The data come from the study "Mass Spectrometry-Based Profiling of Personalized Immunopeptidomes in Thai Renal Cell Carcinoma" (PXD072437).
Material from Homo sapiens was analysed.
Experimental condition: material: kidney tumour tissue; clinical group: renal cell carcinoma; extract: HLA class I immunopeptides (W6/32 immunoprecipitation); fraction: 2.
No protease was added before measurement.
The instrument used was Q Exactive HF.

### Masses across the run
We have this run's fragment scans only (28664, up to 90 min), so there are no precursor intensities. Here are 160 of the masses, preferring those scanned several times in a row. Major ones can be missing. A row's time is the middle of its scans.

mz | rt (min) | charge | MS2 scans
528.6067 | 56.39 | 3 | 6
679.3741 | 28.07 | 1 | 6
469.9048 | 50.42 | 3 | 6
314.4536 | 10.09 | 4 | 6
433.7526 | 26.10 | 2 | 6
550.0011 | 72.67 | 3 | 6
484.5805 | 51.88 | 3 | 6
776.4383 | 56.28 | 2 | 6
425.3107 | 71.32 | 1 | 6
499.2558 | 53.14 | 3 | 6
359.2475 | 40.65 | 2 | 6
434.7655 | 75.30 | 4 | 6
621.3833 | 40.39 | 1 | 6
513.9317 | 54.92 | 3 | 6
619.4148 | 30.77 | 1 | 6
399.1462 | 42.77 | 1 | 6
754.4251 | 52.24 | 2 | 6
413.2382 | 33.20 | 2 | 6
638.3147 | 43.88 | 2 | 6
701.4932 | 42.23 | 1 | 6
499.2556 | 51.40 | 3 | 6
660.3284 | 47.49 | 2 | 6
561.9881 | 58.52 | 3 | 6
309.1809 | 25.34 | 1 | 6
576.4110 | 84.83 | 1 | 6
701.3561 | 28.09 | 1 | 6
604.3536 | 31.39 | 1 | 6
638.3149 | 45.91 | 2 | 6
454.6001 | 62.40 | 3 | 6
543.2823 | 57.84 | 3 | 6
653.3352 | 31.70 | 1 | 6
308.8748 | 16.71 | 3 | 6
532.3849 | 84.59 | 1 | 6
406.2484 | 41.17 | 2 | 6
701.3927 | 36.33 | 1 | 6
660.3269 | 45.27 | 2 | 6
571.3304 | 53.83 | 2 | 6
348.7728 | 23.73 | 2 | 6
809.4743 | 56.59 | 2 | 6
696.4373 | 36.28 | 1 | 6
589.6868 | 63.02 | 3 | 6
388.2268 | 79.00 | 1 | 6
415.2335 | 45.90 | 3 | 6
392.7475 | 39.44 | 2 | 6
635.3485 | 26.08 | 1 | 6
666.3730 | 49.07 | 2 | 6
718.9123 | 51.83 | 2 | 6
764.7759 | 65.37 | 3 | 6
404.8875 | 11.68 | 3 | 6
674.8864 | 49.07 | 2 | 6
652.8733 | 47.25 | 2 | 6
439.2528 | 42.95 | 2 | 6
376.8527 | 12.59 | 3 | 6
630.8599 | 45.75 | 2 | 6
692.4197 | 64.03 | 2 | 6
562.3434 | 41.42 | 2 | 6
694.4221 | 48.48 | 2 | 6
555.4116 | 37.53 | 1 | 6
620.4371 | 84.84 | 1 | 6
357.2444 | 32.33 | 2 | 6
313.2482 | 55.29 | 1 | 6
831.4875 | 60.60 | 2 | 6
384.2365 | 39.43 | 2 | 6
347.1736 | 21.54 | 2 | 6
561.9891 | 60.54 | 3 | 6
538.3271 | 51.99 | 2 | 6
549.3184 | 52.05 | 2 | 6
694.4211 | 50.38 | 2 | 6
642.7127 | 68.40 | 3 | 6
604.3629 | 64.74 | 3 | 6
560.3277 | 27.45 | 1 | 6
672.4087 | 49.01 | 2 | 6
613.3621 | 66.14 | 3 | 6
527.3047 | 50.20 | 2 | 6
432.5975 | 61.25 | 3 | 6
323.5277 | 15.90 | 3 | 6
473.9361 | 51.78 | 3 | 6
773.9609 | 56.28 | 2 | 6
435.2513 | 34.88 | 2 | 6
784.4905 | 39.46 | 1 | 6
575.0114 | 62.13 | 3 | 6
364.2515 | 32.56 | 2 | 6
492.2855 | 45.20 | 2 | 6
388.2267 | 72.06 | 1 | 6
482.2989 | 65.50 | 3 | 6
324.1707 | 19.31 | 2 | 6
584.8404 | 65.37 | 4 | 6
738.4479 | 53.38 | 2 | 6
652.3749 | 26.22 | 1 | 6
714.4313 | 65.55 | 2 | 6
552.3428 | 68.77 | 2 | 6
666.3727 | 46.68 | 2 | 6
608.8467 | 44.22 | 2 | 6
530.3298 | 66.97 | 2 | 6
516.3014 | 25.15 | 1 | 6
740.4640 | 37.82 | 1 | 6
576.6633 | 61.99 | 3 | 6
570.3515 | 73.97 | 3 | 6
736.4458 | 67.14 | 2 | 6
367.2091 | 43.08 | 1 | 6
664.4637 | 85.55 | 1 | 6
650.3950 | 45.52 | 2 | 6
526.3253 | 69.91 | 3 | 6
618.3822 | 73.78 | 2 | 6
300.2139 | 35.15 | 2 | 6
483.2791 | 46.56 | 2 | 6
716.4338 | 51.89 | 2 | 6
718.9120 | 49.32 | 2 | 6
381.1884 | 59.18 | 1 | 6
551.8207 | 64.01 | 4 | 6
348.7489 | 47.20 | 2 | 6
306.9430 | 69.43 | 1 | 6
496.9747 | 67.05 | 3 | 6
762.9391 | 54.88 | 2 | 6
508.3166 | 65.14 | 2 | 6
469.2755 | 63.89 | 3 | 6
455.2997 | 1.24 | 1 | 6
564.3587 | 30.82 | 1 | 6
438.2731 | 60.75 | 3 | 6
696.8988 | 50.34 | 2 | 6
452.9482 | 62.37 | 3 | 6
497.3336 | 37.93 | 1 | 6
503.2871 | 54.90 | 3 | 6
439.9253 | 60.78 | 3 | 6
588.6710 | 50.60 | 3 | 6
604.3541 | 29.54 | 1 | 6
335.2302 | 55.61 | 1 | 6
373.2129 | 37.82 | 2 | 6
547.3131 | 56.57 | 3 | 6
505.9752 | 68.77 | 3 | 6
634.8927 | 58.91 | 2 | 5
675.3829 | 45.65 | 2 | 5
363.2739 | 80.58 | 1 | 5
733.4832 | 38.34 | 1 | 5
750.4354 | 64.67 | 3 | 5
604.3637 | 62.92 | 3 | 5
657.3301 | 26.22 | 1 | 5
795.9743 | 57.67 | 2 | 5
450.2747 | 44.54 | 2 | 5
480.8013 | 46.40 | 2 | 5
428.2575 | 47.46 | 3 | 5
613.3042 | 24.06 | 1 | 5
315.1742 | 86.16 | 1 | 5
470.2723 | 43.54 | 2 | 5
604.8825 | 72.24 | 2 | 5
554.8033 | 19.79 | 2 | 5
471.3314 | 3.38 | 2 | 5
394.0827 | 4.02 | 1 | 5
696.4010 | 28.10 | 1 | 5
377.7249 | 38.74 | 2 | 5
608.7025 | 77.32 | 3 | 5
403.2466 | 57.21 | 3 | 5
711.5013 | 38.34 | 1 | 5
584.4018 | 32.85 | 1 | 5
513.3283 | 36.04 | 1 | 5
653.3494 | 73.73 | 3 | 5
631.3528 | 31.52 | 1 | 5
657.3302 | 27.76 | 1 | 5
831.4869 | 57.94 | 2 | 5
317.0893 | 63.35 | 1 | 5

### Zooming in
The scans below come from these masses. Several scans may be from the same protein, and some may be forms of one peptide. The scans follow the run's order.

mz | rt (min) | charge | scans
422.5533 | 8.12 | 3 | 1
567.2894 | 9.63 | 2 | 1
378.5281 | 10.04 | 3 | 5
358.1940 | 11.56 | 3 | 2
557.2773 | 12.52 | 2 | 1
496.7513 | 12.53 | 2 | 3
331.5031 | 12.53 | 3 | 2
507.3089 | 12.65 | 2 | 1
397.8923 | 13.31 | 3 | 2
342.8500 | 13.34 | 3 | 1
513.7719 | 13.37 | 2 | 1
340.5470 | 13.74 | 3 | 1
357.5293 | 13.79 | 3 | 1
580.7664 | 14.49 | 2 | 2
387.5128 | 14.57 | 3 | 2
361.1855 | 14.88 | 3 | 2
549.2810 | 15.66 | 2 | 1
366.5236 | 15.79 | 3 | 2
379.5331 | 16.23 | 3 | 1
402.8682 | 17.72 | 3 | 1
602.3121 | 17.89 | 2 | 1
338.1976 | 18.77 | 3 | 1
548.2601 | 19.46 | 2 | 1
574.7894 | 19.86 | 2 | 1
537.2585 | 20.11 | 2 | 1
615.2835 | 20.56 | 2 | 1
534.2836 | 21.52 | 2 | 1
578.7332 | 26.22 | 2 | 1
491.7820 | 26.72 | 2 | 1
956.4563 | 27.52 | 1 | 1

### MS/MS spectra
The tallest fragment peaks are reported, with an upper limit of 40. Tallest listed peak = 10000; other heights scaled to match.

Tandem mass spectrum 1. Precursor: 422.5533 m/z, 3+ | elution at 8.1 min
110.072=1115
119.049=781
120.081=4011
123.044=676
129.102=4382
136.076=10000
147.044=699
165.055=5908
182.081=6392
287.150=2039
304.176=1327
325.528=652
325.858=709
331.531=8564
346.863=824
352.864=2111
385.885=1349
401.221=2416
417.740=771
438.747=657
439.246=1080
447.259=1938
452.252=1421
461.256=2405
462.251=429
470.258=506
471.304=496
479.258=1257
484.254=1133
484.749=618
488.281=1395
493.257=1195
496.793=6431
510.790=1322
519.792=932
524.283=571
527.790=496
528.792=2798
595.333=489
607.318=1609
Matched peaks:
m/z 136.076: imm. Y
m/z 182.081: y1
m/z 120.081: imm. F
m/z 401.221: p-CH4SO³⁺
m/z 287.150: b2-NH3
m/z 607.318: y5-CH4SO
m/z 304.176: b2
m/z 493.257: b7²⁺
m/z 484.254: b7-H2O²⁺
m/z 439.246: a3
m/z 524.283: y4
m/z 595.333: b4
Best hit: FRYKM[Oxidation]RSVY - 0.99

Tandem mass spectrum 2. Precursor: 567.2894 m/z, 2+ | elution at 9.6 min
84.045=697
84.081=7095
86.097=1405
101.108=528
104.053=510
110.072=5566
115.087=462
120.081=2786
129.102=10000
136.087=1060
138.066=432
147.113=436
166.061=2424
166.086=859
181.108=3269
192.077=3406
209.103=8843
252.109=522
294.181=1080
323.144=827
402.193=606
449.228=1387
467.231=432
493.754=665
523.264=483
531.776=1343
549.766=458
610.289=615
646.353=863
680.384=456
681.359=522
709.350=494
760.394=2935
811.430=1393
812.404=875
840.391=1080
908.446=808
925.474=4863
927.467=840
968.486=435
Matched peaks:
m/z 209.103: b2
m/z 84.081: imm. K-NH3
m/z 110.072: imm. H
m/z 925.474: y7
m/z 181.108: a2
m/z 120.081: imm. F
m/z 811.430: y6
m/z 531.776: y8²⁺
m/z 294.181: y2
m/z 840.391: b7
m/z 812.404: a7
m/z 166.086: y1
m/z 323.144: b3
m/z 908.446: y7-NH3
m/z 610.289: b5
m/z 402.193: NMR internal
m/z 101.108: imm. K
m/z 252.109: HN internal
m/z 681.359: a6
m/z 104.053: imm. M
m/z 709.350: b6
m/z 523.264: y8-NH3²⁺
m/z 680.384: y5
m/z 968.486: b8
Best hit: AHNMRVMKF - 0.99

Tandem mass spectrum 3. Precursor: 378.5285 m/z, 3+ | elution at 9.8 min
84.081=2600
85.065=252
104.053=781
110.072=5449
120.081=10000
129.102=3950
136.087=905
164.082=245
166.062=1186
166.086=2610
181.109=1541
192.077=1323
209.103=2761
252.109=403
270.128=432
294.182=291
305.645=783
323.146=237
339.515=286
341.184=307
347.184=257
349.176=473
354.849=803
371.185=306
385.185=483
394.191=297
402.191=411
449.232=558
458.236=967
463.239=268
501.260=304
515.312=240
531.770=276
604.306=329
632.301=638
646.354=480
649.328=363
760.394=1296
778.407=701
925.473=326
Same neutral mass as scan 2, at another charge and at about the same time. Recurring here: that scan's b2, b3, y1, y2, y7 and y8²⁺.
Matched peaks:
m/z 120.081: imm. F
m/z 110.072: imm. H
m/z 209.103: b2
m/z 166.086: y1
m/z 84.081: imm. K-NH3
m/z 181.109: a2
m/z 354.849: y8³⁺
m/z 305.645: b5²⁺
m/z 104.053: imm. M
m/z 402.191: NMR internal
m/z 252.109: HN internal
m/z 925.473: y7
m/z 501.260: NMRV internal
m/z 294.182: y2
m/z 531.770: y8²⁺
m/z 463.239: y7²⁺
m/z 515.312: RVMK internal
m/z 323.146: b3
Best hit: AHNMRVMKF - 0.99

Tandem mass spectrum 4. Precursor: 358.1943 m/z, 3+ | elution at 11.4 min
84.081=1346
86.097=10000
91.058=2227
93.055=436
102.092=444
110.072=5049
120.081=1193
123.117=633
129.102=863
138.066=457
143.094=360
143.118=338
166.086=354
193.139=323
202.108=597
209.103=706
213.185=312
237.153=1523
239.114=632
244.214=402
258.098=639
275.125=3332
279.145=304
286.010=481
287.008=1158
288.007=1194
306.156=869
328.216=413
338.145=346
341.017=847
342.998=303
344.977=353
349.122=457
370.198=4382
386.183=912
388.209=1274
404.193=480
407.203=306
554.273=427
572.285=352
Matched peaks:
m/z 86.097: imm. L/I
m/z 110.072: imm. H
m/z 370.198: b3-H2O
m/z 275.125: b2
m/z 388.209: b3
m/z 120.081: imm. F
m/z 386.183: y3-H2O
m/z 306.156: PAH internal
m/z 209.103: AH internal
m/z 239.114: HT internal
m/z 404.193: y3
m/z 138.066: b2²⁺
m/z 554.273: y5-H2O
m/z 166.086: y1
m/z 572.285: y5
m/z 407.203: PAHT internal
Best hit: HHLIPAHTF - 0.98

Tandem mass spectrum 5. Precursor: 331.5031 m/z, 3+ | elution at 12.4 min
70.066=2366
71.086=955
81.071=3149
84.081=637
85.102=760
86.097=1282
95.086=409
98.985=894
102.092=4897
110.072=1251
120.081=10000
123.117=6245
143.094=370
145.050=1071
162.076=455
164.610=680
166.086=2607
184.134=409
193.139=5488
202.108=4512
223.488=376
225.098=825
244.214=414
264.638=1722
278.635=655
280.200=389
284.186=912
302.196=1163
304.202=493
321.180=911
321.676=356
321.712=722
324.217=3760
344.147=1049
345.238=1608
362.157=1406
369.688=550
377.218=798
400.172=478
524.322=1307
Matched peaks:
m/z 120.081: imm. F
m/z 166.086: y1
m/z 70.066: imm. P
m/z 362.157: b3
m/z 86.097: imm. L/I
m/z 110.072: imm. H
m/z 344.147: b3-H2O
m/z 225.098: b2
m/z 278.635: b5²⁺
m/z 369.688: b7-H2O²⁺
Best hit: SHHPPISAF - 0.95

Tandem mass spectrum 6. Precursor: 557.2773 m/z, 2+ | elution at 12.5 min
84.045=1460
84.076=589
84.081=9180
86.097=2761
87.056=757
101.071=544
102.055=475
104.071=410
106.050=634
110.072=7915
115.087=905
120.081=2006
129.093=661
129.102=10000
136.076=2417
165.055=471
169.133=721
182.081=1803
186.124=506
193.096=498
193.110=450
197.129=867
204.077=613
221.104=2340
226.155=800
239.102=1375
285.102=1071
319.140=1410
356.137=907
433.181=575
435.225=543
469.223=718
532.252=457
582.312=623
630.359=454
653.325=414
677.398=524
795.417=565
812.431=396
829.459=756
Matched peaks:
m/z 110.072: imm. H
m/z 86.097: imm. L/I
m/z 136.076: imm. Y
m/z 221.104: b2-CH4SO
m/z 182.081: y1
m/z 319.140: y2
m/z 285.102: b2
m/z 356.137: b3
m/z 87.056: imm. N
m/z 829.459: y7
m/z 469.223: b4
m/z 582.312: b5
m/z 433.181: y3
m/z 795.417: b7
m/z 532.252: y4
m/z 812.431: y7-NH3
Best hit: M[Oxidation]HALLVNHY - 0.98

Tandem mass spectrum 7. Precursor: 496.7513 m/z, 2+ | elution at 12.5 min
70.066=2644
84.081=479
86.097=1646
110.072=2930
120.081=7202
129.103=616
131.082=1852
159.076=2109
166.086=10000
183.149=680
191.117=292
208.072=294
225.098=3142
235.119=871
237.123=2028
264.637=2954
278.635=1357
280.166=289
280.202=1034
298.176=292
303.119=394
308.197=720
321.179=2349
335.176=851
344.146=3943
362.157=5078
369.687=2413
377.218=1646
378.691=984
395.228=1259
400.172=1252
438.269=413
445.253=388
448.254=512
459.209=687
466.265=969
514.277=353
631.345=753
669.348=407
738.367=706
The same neutral mass as scan 5, at another charge and at about the same time. Shared peaks include that scan's b2, b3, b5²⁺ and y1.
Matched peaks:
m/z 166.086: y1
m/z 120.081: imm. F
m/z 362.157: b3
m/z 344.146: b3-H2O
m/z 225.098: b2
m/z 110.072: imm. H
m/z 70.066: imm. P
m/z 369.687: b7-H2O²⁺
m/z 159.076: SA internal
m/z 237.123: y2
m/z 131.082: SA-CO internal
m/z 86.097: imm. L/I
m/z 278.635: b5²⁺
m/z 395.228: PPIS internal
m/z 378.691: b7²⁺
m/z 466.265: PPISA internal
m/z 235.119: HP internal
m/z 335.176: b6²⁺
m/z 631.345: y6
m/z 308.197: PPI internal
m/z 738.367: b7-H2O
m/z 459.209: b4
m/z 669.348: b6
m/z 445.253: HPPI internal
m/z 298.176: PIS internal
m/z 280.166: PIS-H2O internal
Best hit: SHHPPISAF - 0.99

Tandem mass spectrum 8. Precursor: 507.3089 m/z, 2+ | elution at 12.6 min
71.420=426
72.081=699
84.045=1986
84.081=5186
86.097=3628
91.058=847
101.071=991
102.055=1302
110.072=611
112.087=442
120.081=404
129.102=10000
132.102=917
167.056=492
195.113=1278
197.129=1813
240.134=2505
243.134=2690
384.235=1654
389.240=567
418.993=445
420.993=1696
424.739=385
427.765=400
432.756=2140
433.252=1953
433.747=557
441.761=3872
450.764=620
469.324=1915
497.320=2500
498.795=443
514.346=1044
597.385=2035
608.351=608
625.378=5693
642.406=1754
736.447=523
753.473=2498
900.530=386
Matched peaks:
m/z 625.378: b5
m/z 84.081: imm. K-NH3
m/z 441.761: b7²⁺
m/z 86.097: imm. L/I
m/z 243.134: y2-H2O
m/z 497.320: b4
m/z 753.473: b6
m/z 432.756: b7-H2O²⁺
m/z 597.385: a5
m/z 84.045: imm. E-H2O
m/z 433.252: b7-NH3²⁺
m/z 469.324: a4
m/z 384.235: b3
m/z 102.055: imm. E
m/z 101.071: imm. Q
m/z 132.102: y1
m/z 608.351: b5-NH3
m/z 389.240: y3
m/z 736.447: b6-NH3
m/z 498.795: p-NH3²⁺
m/z 112.087: imm. R-NH3
Best hit: RINLQKEI - 0.75 or VQRLQKEL - 0.15 or none of these - 0.10
Different peptides fit this precursor.

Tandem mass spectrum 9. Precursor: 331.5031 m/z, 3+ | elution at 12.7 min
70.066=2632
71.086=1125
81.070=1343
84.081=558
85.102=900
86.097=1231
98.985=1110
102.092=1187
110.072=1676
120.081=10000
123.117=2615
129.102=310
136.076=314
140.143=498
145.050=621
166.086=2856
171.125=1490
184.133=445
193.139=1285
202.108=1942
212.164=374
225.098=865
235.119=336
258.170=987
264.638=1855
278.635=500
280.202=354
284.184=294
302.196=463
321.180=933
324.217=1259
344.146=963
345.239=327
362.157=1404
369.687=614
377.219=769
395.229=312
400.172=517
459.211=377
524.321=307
The same precursor as scan 5 and at about the same time. The peaks in common include that scan's b2, b3, b5²⁺ and y1.
Matched peaks:
m/z 120.081: imm. F
m/z 166.086: y1
m/z 70.066: imm. P
m/z 110.072: imm. H
m/z 362.157: b3
m/z 86.097: imm. L/I
m/z 344.146: b3-H2O
m/z 225.098: b2
m/z 369.687: b7-H2O²⁺
m/z 278.635: b5²⁺
m/z 459.211: b4
m/z 235.119: HP internal
m/z 395.229: PPIS internal
Best hit: SHHPPISAF - 0.99

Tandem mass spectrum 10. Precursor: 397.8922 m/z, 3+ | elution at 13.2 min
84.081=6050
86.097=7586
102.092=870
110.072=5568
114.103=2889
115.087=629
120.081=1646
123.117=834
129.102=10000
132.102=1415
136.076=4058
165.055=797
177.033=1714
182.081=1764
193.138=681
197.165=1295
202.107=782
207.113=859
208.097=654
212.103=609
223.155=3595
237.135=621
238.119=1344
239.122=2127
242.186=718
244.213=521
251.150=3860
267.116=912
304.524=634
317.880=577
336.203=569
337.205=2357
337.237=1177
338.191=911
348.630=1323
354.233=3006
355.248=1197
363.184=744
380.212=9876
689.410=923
Matched peaks:
m/z 86.097: imm. L/I
m/z 84.081: imm. K-NH3
m/z 110.072: imm. H
m/z 136.076: imm. Y
m/z 251.150: b2
m/z 223.155: a2
m/z 182.081: y1
m/z 689.410: PNIKVH internal
Best hit: HLPNIKVHAY - 0.60 or none of these - 0.40

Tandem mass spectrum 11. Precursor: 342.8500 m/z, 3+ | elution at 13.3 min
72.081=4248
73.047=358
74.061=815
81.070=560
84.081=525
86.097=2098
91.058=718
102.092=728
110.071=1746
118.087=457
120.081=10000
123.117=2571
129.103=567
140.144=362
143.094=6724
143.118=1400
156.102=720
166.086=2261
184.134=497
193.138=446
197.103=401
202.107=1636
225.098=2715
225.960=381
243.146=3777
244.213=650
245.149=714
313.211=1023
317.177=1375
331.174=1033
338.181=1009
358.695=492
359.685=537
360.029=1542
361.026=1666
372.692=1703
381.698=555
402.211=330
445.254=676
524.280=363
Matched peaks:
m/z 120.081: imm. F
m/z 72.081: imm. V
m/z 225.098: b2
m/z 166.086: y1
m/z 86.097: imm. L/I
m/z 110.071: imm. H
m/z 372.692: b7-H2O²⁺
m/z 331.174: b6²⁺
m/z 338.181: b3
m/z 74.061: imm. T
m/z 381.698: b7²⁺
m/z 197.103: a2
m/z 524.280: b5
Best hit: SHLVSHTVF - 0.99

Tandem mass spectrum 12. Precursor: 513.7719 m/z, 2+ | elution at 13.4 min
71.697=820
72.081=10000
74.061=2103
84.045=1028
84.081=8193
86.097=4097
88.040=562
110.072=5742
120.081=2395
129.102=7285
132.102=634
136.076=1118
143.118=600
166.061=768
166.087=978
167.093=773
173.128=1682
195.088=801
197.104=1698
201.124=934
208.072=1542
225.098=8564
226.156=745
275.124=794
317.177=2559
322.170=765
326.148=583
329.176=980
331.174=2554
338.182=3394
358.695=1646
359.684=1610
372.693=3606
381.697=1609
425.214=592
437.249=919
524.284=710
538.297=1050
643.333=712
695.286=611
The same neutral mass as scan 11, in a different charge state and at about the same time. The peaks in common include that scan's b2, b3, b5, b6²⁺, b7²⁺ and y1.
Matched peaks:
m/z 72.081: imm. V
m/z 225.098: b2
m/z 110.072: imm. H
m/z 86.097: imm. L/I
m/z 372.693: b7-H2O²⁺
m/z 338.182: b3
m/z 331.174: b6²⁺
m/z 120.081: imm. F
m/z 74.061: imm. T
m/z 197.104: a2
m/z 173.128: TV-CO internal
m/z 381.697: b7²⁺
m/z 166.087: y1
m/z 201.124: TV internal
m/z 437.249: b4
m/z 322.170: b6-H2O²⁺
m/z 643.333: b6-H2O
m/z 524.284: b5
m/z 425.214: VSHT internal
m/z 326.148: SHT internal
Best hit: SHLVSHTVF - 0.99

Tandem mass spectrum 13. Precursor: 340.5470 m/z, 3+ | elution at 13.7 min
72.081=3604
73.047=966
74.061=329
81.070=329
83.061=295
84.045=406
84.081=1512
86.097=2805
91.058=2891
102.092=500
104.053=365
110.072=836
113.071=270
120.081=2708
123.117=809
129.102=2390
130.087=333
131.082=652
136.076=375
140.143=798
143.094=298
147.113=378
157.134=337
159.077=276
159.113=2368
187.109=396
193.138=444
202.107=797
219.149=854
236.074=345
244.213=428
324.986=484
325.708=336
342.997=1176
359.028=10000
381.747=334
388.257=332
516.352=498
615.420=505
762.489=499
Matched peaks:
m/z 72.081: imm. V
m/z 86.097: imm. L/I
m/z 120.081: imm. F
m/z 129.102: y1-H2O
m/z 84.081: imm. K-NH3
m/z 131.082: a2
m/z 615.420: y5
m/z 762.489: y6
m/z 516.352: y4
m/z 84.045: imm. Q-NH3
m/z 147.113: y1
m/z 381.747: y6²⁺
m/z 130.087: y1-NH3
m/z 388.257: y3
m/z 74.061: y1²⁺
m/z 159.077: b2
Best hit: ASVFVKLQK - 0.99

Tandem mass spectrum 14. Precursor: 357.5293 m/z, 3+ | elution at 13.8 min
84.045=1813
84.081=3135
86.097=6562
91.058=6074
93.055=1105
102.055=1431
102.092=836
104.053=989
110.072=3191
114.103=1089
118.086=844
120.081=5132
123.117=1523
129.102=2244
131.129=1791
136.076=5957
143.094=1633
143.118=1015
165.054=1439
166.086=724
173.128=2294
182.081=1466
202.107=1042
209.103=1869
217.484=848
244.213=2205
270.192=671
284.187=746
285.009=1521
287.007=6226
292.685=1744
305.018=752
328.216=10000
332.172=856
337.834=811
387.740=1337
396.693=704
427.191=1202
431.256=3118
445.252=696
Matched peaks:
m/z 86.097: imm. L/I
m/z 136.076: imm. Y
m/z 120.081: imm. F
m/z 292.685: b5²⁺
m/z 182.081: y1
m/z 445.252: b8²⁺
Best hit: TRLGRFASY - 0.85 or none of these - 0.15

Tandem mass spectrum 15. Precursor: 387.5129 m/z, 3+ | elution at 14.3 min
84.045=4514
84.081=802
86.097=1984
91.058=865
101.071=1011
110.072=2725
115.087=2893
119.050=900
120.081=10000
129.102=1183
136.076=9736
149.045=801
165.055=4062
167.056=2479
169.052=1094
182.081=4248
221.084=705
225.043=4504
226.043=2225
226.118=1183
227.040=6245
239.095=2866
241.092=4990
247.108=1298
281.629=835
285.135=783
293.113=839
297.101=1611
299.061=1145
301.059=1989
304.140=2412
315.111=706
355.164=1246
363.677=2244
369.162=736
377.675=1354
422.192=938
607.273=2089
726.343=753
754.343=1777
Matched peaks:
m/z 120.081: imm. F
m/z 136.076: imm. Y
m/z 84.045: imm. Q-NH3
m/z 182.081: y1
m/z 110.072: imm. H
m/z 304.140: b5²⁺
m/z 607.273: b5
m/z 754.343: b6
m/z 377.675: b6²⁺
m/z 101.071: imm. Q
m/z 422.192: b3
m/z 293.113: y2-NH3
m/z 285.135: b2
m/z 726.343: a6
m/z 369.162: b6-NH3²⁺
Best hit: FHHANFPQY - 0.99

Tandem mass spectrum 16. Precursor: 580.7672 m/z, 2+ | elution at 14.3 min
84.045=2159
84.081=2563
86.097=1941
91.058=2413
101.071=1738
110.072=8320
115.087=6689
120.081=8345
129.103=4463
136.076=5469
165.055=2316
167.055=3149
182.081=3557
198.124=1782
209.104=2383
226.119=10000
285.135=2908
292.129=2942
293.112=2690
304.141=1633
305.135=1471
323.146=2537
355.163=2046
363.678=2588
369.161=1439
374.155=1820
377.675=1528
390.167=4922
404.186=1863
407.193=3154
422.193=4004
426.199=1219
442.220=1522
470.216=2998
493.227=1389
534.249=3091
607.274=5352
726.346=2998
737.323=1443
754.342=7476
The same neutral mass as scan 15, in a different charge state and at about the same time. Recurring here: that scan's b2, b3, b5, b5²⁺, b6, b6²⁺ and y1.
Matched peaks:
m/z 226.119: PQ internal
m/z 120.081: imm. F
m/z 110.072: imm. H
m/z 754.342: b6
m/z 136.076: imm. Y
m/z 607.274: b5
m/z 390.167: y3-NH3
m/z 422.193: b3
m/z 182.081: y1
m/z 407.193: y3
m/z 470.216: HANF internal
m/z 726.346: a6
m/z 292.129: y2-H2O
m/z 285.135: b2
m/z 293.112: y2-NH3
m/z 323.146: HAN internal
m/z 209.104: HA internal
m/z 84.045: imm. Q-NH3
m/z 404.186: b3-H2O
m/z 198.124: PQ-CO internal
m/z 101.071: imm. Q
m/z 304.141: b5²⁺
m/z 377.675: b6²⁺
m/z 369.161: b6-NH3²⁺
m/z 493.227: b4
m/z 426.199: b7²⁺
Best hit: FHHANFPQY - 0.99

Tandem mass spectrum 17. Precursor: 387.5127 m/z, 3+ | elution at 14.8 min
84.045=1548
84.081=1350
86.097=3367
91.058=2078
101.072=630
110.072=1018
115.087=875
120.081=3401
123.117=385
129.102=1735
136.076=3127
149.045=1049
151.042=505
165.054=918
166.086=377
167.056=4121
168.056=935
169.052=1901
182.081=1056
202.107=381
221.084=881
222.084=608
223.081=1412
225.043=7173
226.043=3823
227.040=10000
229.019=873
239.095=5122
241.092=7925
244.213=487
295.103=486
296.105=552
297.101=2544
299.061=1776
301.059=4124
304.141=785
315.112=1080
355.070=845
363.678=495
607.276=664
The same precursor as scan 15 and at about the same time. The peaks in common include scan 15's b5, b5²⁺ and y1.
Matched peaks:
m/z 120.081: imm. F
m/z 136.076: imm. Y
m/z 84.045: imm. Q-NH3
m/z 182.081: y1
m/z 110.072: imm. H
m/z 304.141: b5²⁺
m/z 607.276: b5
m/z 101.072: imm. Q
Best hit: FHHANFPQY - 0.75 or none of these - 0.25

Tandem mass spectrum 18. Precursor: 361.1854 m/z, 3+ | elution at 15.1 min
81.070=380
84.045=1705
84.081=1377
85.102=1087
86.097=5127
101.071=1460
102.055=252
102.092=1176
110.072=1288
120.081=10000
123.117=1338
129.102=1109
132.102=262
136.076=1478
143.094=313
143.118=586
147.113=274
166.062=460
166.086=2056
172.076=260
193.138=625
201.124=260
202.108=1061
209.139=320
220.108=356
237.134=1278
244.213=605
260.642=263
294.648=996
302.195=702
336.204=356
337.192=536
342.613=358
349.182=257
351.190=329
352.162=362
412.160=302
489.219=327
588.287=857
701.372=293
Matched peaks:
m/z 120.081: imm. F
m/z 86.097: imm. L/I
m/z 166.086: y1
m/z 84.045: imm. Q-NH3
m/z 101.071: imm. Q
m/z 110.072: imm. H
m/z 237.134: b2
m/z 294.648: b5²⁺
m/z 588.287: b5
m/z 352.162: VHD internal
m/z 336.204: b3
m/z 351.190: b6²⁺
m/z 489.219: HVHD internal
m/z 209.139: a2
m/z 701.372: b6
Best hit: VHVHDLQSF - 0.99

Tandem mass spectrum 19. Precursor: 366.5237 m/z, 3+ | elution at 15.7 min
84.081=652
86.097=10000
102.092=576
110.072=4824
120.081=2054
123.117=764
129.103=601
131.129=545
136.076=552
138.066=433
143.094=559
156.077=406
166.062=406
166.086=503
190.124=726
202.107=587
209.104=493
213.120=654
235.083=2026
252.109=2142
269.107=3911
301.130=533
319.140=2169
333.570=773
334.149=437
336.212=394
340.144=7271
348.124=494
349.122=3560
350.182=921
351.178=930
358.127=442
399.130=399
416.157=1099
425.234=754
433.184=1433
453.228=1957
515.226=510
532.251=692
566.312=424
Relative to scan 6, the neutral mass is about 15.99 Da lighter. The peaks in common include scan 6's y2, y3 and y4. Shifted by that mass: scan 6's b2 to 269.107, b3 to 340.144, b4 to 453.228, b5 to 566.312.
Matched peaks:
m/z 86.097: imm. L/I
m/z 340.144: b3
m/z 110.072: imm. H
m/z 269.107: b2
m/z 319.140: y2
m/z 252.109: NH internal
m/z 453.228: b4
m/z 433.184: y3
m/z 416.157: y3-NH3
m/z 351.178: VNH internal
m/z 425.234: a4
m/z 532.251: y4
m/z 136.076: imm. Y
m/z 301.130: y2-H2O
m/z 515.226: y4-NH3
m/z 209.104: HA internal
m/z 566.312: b5
Best hit: MHALLVNHY - 0.99

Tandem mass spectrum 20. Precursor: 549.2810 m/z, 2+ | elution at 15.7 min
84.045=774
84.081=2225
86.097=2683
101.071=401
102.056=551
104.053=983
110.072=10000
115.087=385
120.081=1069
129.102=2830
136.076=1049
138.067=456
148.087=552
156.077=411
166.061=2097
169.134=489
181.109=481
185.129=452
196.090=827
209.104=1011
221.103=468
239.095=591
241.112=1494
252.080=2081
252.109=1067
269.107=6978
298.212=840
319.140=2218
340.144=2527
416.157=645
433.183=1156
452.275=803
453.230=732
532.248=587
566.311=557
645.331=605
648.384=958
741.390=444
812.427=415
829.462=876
The same neutral mass as scan 19, at another charge and at about the same time. Shared peaks include scan 19's b2, b3, b4, b5, y2, y3 and y4.
Matched peaks:
m/z 110.072: imm. H
m/z 269.107: b2
m/z 86.097: imm. L/I
m/z 340.144: b3
m/z 319.140: y2
m/z 241.112: a2
m/z 433.183: y3
m/z 252.109: NH internal
m/z 136.076: imm. Y
m/z 209.104: HA internal
m/z 104.053: imm. M
m/z 829.462: y7
m/z 298.212: ALL internal
m/z 453.230: b4
m/z 416.157: y3-NH3
m/z 645.331: y5
m/z 532.248: y4
m/z 566.311: b5
m/z 181.109: HA-CO internal
m/z 185.129: AL internal
m/z 741.390: y6-NH3
m/z 812.427: y7-NH3
Best hit: MHALLVNHY - 0.99

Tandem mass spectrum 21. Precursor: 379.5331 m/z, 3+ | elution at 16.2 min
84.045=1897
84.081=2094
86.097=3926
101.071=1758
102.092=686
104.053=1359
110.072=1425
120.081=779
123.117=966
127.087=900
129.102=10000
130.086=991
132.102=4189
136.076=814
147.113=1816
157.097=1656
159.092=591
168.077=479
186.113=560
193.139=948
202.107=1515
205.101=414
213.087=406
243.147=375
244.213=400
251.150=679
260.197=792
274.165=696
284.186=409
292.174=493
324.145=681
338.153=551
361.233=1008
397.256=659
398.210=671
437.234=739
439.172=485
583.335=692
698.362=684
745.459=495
Matched peaks:
m/z 129.102: a2
m/z 86.097: imm. L/I
m/z 84.081: imm. K-NH3
m/z 84.045: imm. Q-NH3
m/z 147.113: y1
m/z 101.071: imm. Q
m/z 157.097: b2
m/z 110.072: imm. H
m/z 130.086: y1-NH3
m/z 260.197: y2
m/z 583.335: y4
m/z 698.362: y5
m/z 324.145: WH internal
m/z 251.150: HL internal
m/z 398.210: y6²⁺
m/z 397.256: y3
m/z 159.092: imm. W
m/z 292.174: y4²⁺
m/z 439.172: DWH internal
m/z 213.087: PD internal
Best hit: GVQGPDWHLK - 0.99

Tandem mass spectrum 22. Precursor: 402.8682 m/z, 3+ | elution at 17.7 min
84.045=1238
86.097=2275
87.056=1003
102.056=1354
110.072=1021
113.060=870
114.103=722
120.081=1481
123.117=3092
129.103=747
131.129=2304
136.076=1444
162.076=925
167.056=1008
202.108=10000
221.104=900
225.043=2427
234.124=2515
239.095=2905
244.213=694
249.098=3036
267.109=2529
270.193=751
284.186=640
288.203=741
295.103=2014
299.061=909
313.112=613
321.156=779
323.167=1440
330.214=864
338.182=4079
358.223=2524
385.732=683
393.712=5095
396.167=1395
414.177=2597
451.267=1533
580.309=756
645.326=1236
Matched peaks:
m/z 338.182: y2
m/z 249.098: b2-H2O
m/z 414.177: b3
m/z 267.109: b2
m/z 86.097: imm. L/I
m/z 451.267: y3
m/z 120.081: imm. F
m/z 136.076: imm. Y
m/z 396.167: b3-H2O
m/z 102.056: a1
m/z 84.045: imm. E-H2O
m/z 110.072: imm. H
m/z 87.056: imm. N
m/z 321.156: y2-NH3
m/z 580.309: y4
Best hit: EHFVNELRY - 0.99

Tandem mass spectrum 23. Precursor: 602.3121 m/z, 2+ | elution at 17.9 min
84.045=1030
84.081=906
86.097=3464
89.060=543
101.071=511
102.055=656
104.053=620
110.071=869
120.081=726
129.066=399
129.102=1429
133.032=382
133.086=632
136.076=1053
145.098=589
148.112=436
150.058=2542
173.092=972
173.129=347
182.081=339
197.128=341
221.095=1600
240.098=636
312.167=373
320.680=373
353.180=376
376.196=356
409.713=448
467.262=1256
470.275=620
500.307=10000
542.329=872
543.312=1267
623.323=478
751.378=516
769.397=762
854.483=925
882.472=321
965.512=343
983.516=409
Matched peaks:
m/z 86.097: imm. L/I
m/z 150.058: y1
m/z 221.095: y2
m/z 84.045: imm. E-H2O
m/z 854.483: a7
m/z 769.397: b6
m/z 102.055: a1
m/z 240.098: b2-H2O
m/z 104.053: imm. M
m/z 751.378: b6-H2O
m/z 101.071: imm. Q
m/z 623.323: b5-H2O
m/z 983.516: b8
m/z 353.180: b3-H2O
m/z 312.167: b5-H2O²⁺
m/z 376.196: b6-H2O²⁺
m/z 965.512: b8-H2O
m/z 882.472: b7
Best hit: EQIRNQLTAM - 0.90

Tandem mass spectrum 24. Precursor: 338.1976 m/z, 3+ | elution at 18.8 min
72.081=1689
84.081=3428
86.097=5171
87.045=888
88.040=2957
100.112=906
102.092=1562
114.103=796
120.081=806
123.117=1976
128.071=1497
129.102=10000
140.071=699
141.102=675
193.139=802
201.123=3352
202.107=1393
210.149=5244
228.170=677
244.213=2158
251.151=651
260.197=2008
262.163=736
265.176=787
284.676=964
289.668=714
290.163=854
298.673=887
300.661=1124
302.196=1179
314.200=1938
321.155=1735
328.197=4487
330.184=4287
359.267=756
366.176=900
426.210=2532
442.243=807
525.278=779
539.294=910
Matched peaks:
m/z 86.097: imm. L/I
m/z 84.081: imm. K-NH3
m/z 201.123: a2
m/z 88.040: a1
m/z 426.210: RGPD internal
m/z 260.197: y2
m/z 72.081: imm. V
m/z 539.294: b5
m/z 442.243: b4
m/z 359.267: y3
m/z 262.163: y7³⁺
Best hit: DLRGPDVKL - 0.98

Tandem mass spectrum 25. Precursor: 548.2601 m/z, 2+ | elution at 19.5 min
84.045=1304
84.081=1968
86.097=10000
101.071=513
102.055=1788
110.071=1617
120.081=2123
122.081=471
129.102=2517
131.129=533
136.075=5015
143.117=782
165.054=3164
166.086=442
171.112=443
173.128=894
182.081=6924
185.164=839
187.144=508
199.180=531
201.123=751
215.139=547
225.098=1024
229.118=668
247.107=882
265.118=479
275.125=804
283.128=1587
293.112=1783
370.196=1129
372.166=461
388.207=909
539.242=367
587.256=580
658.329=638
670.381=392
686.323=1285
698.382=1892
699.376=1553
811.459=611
Matched peaks:
m/z 182.081: y1
m/z 136.075: imm. Y
m/z 120.081: imm. F
m/z 102.055: imm. E
m/z 293.112: y2-H2O
m/z 110.071: imm. H
m/z 84.045: imm. E-H2O
m/z 686.323: b7
m/z 225.098: b2
m/z 658.329: a7
m/z 587.256: b6
m/z 372.166: b3
Best hit: SHFGTGVVEY - 0.99

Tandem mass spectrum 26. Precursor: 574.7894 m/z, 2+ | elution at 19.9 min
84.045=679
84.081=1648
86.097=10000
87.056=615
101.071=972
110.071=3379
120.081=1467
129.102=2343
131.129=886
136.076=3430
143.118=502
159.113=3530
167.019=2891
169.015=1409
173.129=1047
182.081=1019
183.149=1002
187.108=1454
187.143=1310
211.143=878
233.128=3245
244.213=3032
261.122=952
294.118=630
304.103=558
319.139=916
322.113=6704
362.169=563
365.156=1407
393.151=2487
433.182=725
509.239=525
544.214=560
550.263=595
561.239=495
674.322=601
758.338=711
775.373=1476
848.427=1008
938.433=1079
Matched peaks:
m/z 86.097: imm. L/I
m/z 136.076: imm. Y
m/z 110.071: imm. H
m/z 775.373: y6
m/z 938.433: y7
m/z 182.081: y1
m/z 183.149: a2
m/z 101.071: imm. Q
m/z 319.139: y2
m/z 211.143: b2
m/z 433.182: y3
m/z 758.338: y6-NH3
m/z 84.045: imm. Q-NH3
m/z 87.056: imm. N
m/z 674.322: y5
m/z 362.169: PYT internal
m/z 544.214: y4-NH3
m/z 509.239: y8-H2O²⁺
m/z 561.239: y4
Best hit: IPYTLQNHY - 0.99

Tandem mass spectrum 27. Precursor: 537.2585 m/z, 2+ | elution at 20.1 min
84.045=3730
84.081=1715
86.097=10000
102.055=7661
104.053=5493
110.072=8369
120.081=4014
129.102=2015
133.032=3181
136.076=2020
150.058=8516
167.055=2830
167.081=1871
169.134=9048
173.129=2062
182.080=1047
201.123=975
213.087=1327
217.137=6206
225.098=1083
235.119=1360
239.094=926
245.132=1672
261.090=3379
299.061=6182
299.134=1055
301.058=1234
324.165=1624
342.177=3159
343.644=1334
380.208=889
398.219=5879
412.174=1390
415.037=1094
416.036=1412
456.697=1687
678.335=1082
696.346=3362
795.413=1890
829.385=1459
Matched peaks:
m/z 86.097: imm. L/I
m/z 150.058: y1
m/z 110.072: imm. H
m/z 102.055: imm. E
m/z 398.219: b3
m/z 104.053: imm. M
m/z 120.081: imm. F
m/z 84.045: imm. E-H2O
m/z 261.090: y2-H2O
m/z 696.346: b6
m/z 795.413: b7
m/z 235.119: HP internal
m/z 678.335: b6-H2O
m/z 299.134: PSN internal
m/z 380.208: b3-H2O
Best hit: LFHPSNVEM - 0.98

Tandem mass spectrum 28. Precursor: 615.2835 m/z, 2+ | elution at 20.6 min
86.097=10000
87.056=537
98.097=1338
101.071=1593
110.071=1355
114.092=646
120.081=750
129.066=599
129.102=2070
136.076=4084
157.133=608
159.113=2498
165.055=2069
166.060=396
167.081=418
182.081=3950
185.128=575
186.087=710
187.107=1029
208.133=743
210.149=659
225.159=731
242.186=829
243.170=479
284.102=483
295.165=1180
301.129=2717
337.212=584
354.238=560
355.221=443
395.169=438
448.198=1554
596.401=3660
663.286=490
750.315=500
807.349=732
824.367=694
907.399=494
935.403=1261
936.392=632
Matched peaks:
m/z 86.097: imm. L/I
m/z 136.076: imm. Y
m/z 182.081: y1
m/z 301.129: b2
m/z 101.071: imm. Q
m/z 448.198: b3
m/z 110.071: imm. H
m/z 935.403: b8
m/z 295.165: y2
m/z 120.081: imm. F
m/z 807.349: b7
m/z 186.087: GQ internal
m/z 87.056: imm. N
m/z 750.315: b6
m/z 907.399: a8
m/z 663.286: b5
m/z 395.169: b7-H2O²⁺
Best hit: YHFTNSGQLY - 0.99

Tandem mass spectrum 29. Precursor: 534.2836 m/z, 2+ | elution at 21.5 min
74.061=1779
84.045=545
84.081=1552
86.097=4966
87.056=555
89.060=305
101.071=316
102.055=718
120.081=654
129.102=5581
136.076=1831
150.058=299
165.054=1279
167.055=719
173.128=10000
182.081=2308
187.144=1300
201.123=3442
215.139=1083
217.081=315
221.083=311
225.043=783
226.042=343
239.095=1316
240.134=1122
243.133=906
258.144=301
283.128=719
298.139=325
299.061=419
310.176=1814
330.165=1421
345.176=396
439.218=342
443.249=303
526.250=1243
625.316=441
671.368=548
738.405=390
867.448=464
Matched peaks:
m/z 173.128: a2
m/z 86.097: imm. L/I
m/z 201.123: b2
m/z 182.081: y1
m/z 136.076: imm. Y
m/z 310.176: y2
m/z 84.081: imm. K-NH3
m/z 330.165: b3
m/z 526.250: y4
m/z 240.134: EK-H2O internal
m/z 215.139: LE-CO internal
m/z 243.133: LE internal
m/z 102.055: imm. E
m/z 84.045: imm. E-H2O
m/z 867.448: y7
m/z 625.316: y5
m/z 345.176: SEK internal
m/z 738.405: y6
m/z 439.218: y3
m/z 217.081: SE internal
m/z 443.249: b4
m/z 258.144: EK internal
Best hit: SLELVSEKY - 0.99

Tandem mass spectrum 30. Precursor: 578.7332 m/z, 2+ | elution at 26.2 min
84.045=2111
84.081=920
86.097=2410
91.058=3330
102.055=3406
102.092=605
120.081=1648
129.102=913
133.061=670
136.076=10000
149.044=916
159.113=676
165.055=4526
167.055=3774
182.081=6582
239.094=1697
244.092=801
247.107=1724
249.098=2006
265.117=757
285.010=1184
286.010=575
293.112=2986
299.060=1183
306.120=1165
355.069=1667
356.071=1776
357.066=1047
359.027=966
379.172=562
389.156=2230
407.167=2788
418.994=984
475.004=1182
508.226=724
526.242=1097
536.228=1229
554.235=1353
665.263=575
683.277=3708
Matched peaks:
m/z 136.076: imm. Y
m/z 182.081: y1
m/z 683.277: b6
m/z 102.055: imm. E
m/z 293.112: y2-H2O
m/z 407.167: b4
m/z 389.156: b4-H2O
m/z 84.045: a1
m/z 249.098: b2
m/z 120.081: imm. F
m/z 554.235: b5
m/z 536.228: b5-H2O
m/z 306.120: b3
m/z 526.242: a5
m/z 665.263: b6-H2O
m/z 379.172: a4
Best hit: [Gln->pyro-Glu]-QHGTFEYEY - 0.99

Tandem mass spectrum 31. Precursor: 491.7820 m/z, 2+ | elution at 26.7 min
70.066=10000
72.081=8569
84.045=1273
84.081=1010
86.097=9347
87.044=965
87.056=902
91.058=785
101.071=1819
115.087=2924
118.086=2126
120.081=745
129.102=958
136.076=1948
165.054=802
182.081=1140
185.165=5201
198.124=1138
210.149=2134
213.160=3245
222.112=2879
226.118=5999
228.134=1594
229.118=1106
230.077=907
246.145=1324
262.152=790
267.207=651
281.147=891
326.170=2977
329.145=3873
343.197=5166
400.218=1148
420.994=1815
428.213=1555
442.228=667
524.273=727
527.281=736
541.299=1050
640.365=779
Matched peaks:
m/z 70.066: imm. P
m/z 86.097: imm. L/I
m/z 72.081: imm. V
m/z 226.118: PQ internal
m/z 185.165: a2
m/z 343.197: y3
m/z 329.145: VDN internal
m/z 213.160: b2
m/z 326.170: y3-NH3
m/z 118.086: y1
m/z 101.071: imm. Q
m/z 228.134: y2-H2O
m/z 428.213: VVDN internal
m/z 246.145: y2
m/z 84.045: imm. Q-NH3
m/z 198.124: PQ-CO internal
m/z 229.118: y2-NH3
m/z 541.299: b5
m/z 230.077: DN internal
m/z 87.056: imm. N
m/z 640.365: b6
m/z 524.273: b5-NH3
Best hit: IVVDNVPQV - 0.98

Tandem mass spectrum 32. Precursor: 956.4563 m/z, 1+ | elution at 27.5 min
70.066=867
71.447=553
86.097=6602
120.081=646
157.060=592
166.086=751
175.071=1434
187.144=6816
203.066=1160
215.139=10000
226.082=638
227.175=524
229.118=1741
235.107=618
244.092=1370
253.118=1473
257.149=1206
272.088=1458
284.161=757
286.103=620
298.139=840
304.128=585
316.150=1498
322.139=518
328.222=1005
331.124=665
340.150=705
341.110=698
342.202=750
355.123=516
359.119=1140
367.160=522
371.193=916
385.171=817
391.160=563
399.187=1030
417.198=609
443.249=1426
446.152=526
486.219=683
Matched peaks:
m/z 215.139: b2
m/z 187.144: a2
m/z 86.097: imm. L/I
m/z 229.118: ID internal
m/z 316.150: IDS internal
m/z 253.118: y2
m/z 175.071: SS internal
m/z 443.249: b4
m/z 203.066: DS internal
m/z 328.222: b3
m/z 298.139: IDS-H2O internal
m/z 166.086: y1
m/z 342.202: LID internal
m/z 340.150: y3
m/z 120.081: imm. F
m/z 235.107: y2-H2O
m/z 157.060: SS-H2O internal
m/z 227.175: LI internal
m/z 322.139: y3-H2O
Best hit: TLIDSSSSF - 0.95

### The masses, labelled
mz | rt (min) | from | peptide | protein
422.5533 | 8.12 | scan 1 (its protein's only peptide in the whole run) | FRYKM[Oxidation]RSVY | RPL9 (rests on one peptide)
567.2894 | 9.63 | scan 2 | AHNMRVMKF | EEF2
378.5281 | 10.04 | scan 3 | AHNMRVMKF | EEF2
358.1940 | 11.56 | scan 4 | HHLIPAHTF | EEPD1
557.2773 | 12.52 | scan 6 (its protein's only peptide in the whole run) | M[Oxidation]HALLVNHY | RETSAT (rests on one peptide)
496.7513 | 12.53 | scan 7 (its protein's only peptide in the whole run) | SHHPPISAF | OSBPL1A (or a close relative) (rests on one peptide)
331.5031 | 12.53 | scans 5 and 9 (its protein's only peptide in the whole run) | SHHPPISAF | OSBPL1A (or a close relative) (rests on one peptide)
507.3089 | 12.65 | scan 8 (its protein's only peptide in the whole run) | RINLQKEI (uncertain) | CAV1, if the peptide is right (rests on one peptide)
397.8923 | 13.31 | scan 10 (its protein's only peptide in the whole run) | HLPNIKVHAY (uncertain) | FBXL20, if the peptide is right (rests on one peptide)
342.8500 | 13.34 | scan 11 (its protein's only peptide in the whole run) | SHLVSHTVF | ZNF462 (rests on one peptide)
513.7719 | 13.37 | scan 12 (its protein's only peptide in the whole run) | SHLVSHTVF | ZNF462 (rests on one peptide)
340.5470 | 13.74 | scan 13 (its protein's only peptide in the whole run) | ASVFVKLQK | ST13P4 (or a close relative) (rests on one peptide)
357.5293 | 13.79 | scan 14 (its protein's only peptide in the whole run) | TRLGRFASY | ARHGAP35 (rests on one peptide)
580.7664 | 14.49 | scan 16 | FHHANFPQY | DDX17
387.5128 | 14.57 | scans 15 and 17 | FHHANFPQY | DDX17
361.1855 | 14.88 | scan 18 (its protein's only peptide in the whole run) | VHVHDLQSF | ERGIC3 (rests on one peptide)
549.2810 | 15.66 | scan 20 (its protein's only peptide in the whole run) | MHALLVNHY | RETSAT (rests on one peptide)
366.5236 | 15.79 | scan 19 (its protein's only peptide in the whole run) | MHALLVNHY | RETSAT (rests on one peptide)
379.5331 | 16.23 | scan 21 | GVQGPDWHLK | AHNAK
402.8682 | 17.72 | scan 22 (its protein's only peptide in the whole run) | EHFVNELRY | PLAAT3 (rests on one peptide)
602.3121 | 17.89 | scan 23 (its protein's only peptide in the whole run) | EQIRNQLTAM | EIF3A (rests on one peptide)
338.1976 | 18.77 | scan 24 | DLRGPDVKL | AHNAK
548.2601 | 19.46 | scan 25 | SHFGTGVVEY | BABAM2
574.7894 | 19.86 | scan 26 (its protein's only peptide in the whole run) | IPYTLQNHY | PARN (rests on one peptide)
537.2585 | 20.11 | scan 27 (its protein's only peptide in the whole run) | LFHPSNVEM | ADAM17 (rests on one peptide)
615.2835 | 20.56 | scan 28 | YHFTNSGQLY | BABAM2
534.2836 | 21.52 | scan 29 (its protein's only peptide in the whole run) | SLELVSEKY | RNF2 (rests on one peptide)
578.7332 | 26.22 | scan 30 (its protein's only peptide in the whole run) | [Gln->pyro-Glu]-QHGTFEYEY | SFPQ (rests on one peptide)
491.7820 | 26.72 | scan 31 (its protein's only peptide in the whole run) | IVVDNVPQV | EIF3B (rests on one peptide)
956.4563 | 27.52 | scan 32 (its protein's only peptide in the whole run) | TLIDSSSSF | RAPGEF1 (rests on one peptide)

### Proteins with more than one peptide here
- Scans 21 and 24: 2 peptides of Neuroblast differentiation-associated protein AHNAK (AHNAK, Q09666). These scans cover residues 2628-2637 and 5265-5273 of its 5890 residues.
- Scans 25 and 28: 2 peptides of BRISC and BRCA1-A complex member 2 (BABAM2, Q9NXR7). These scans cover residues 280-289 and 331-340 of its 383 residues.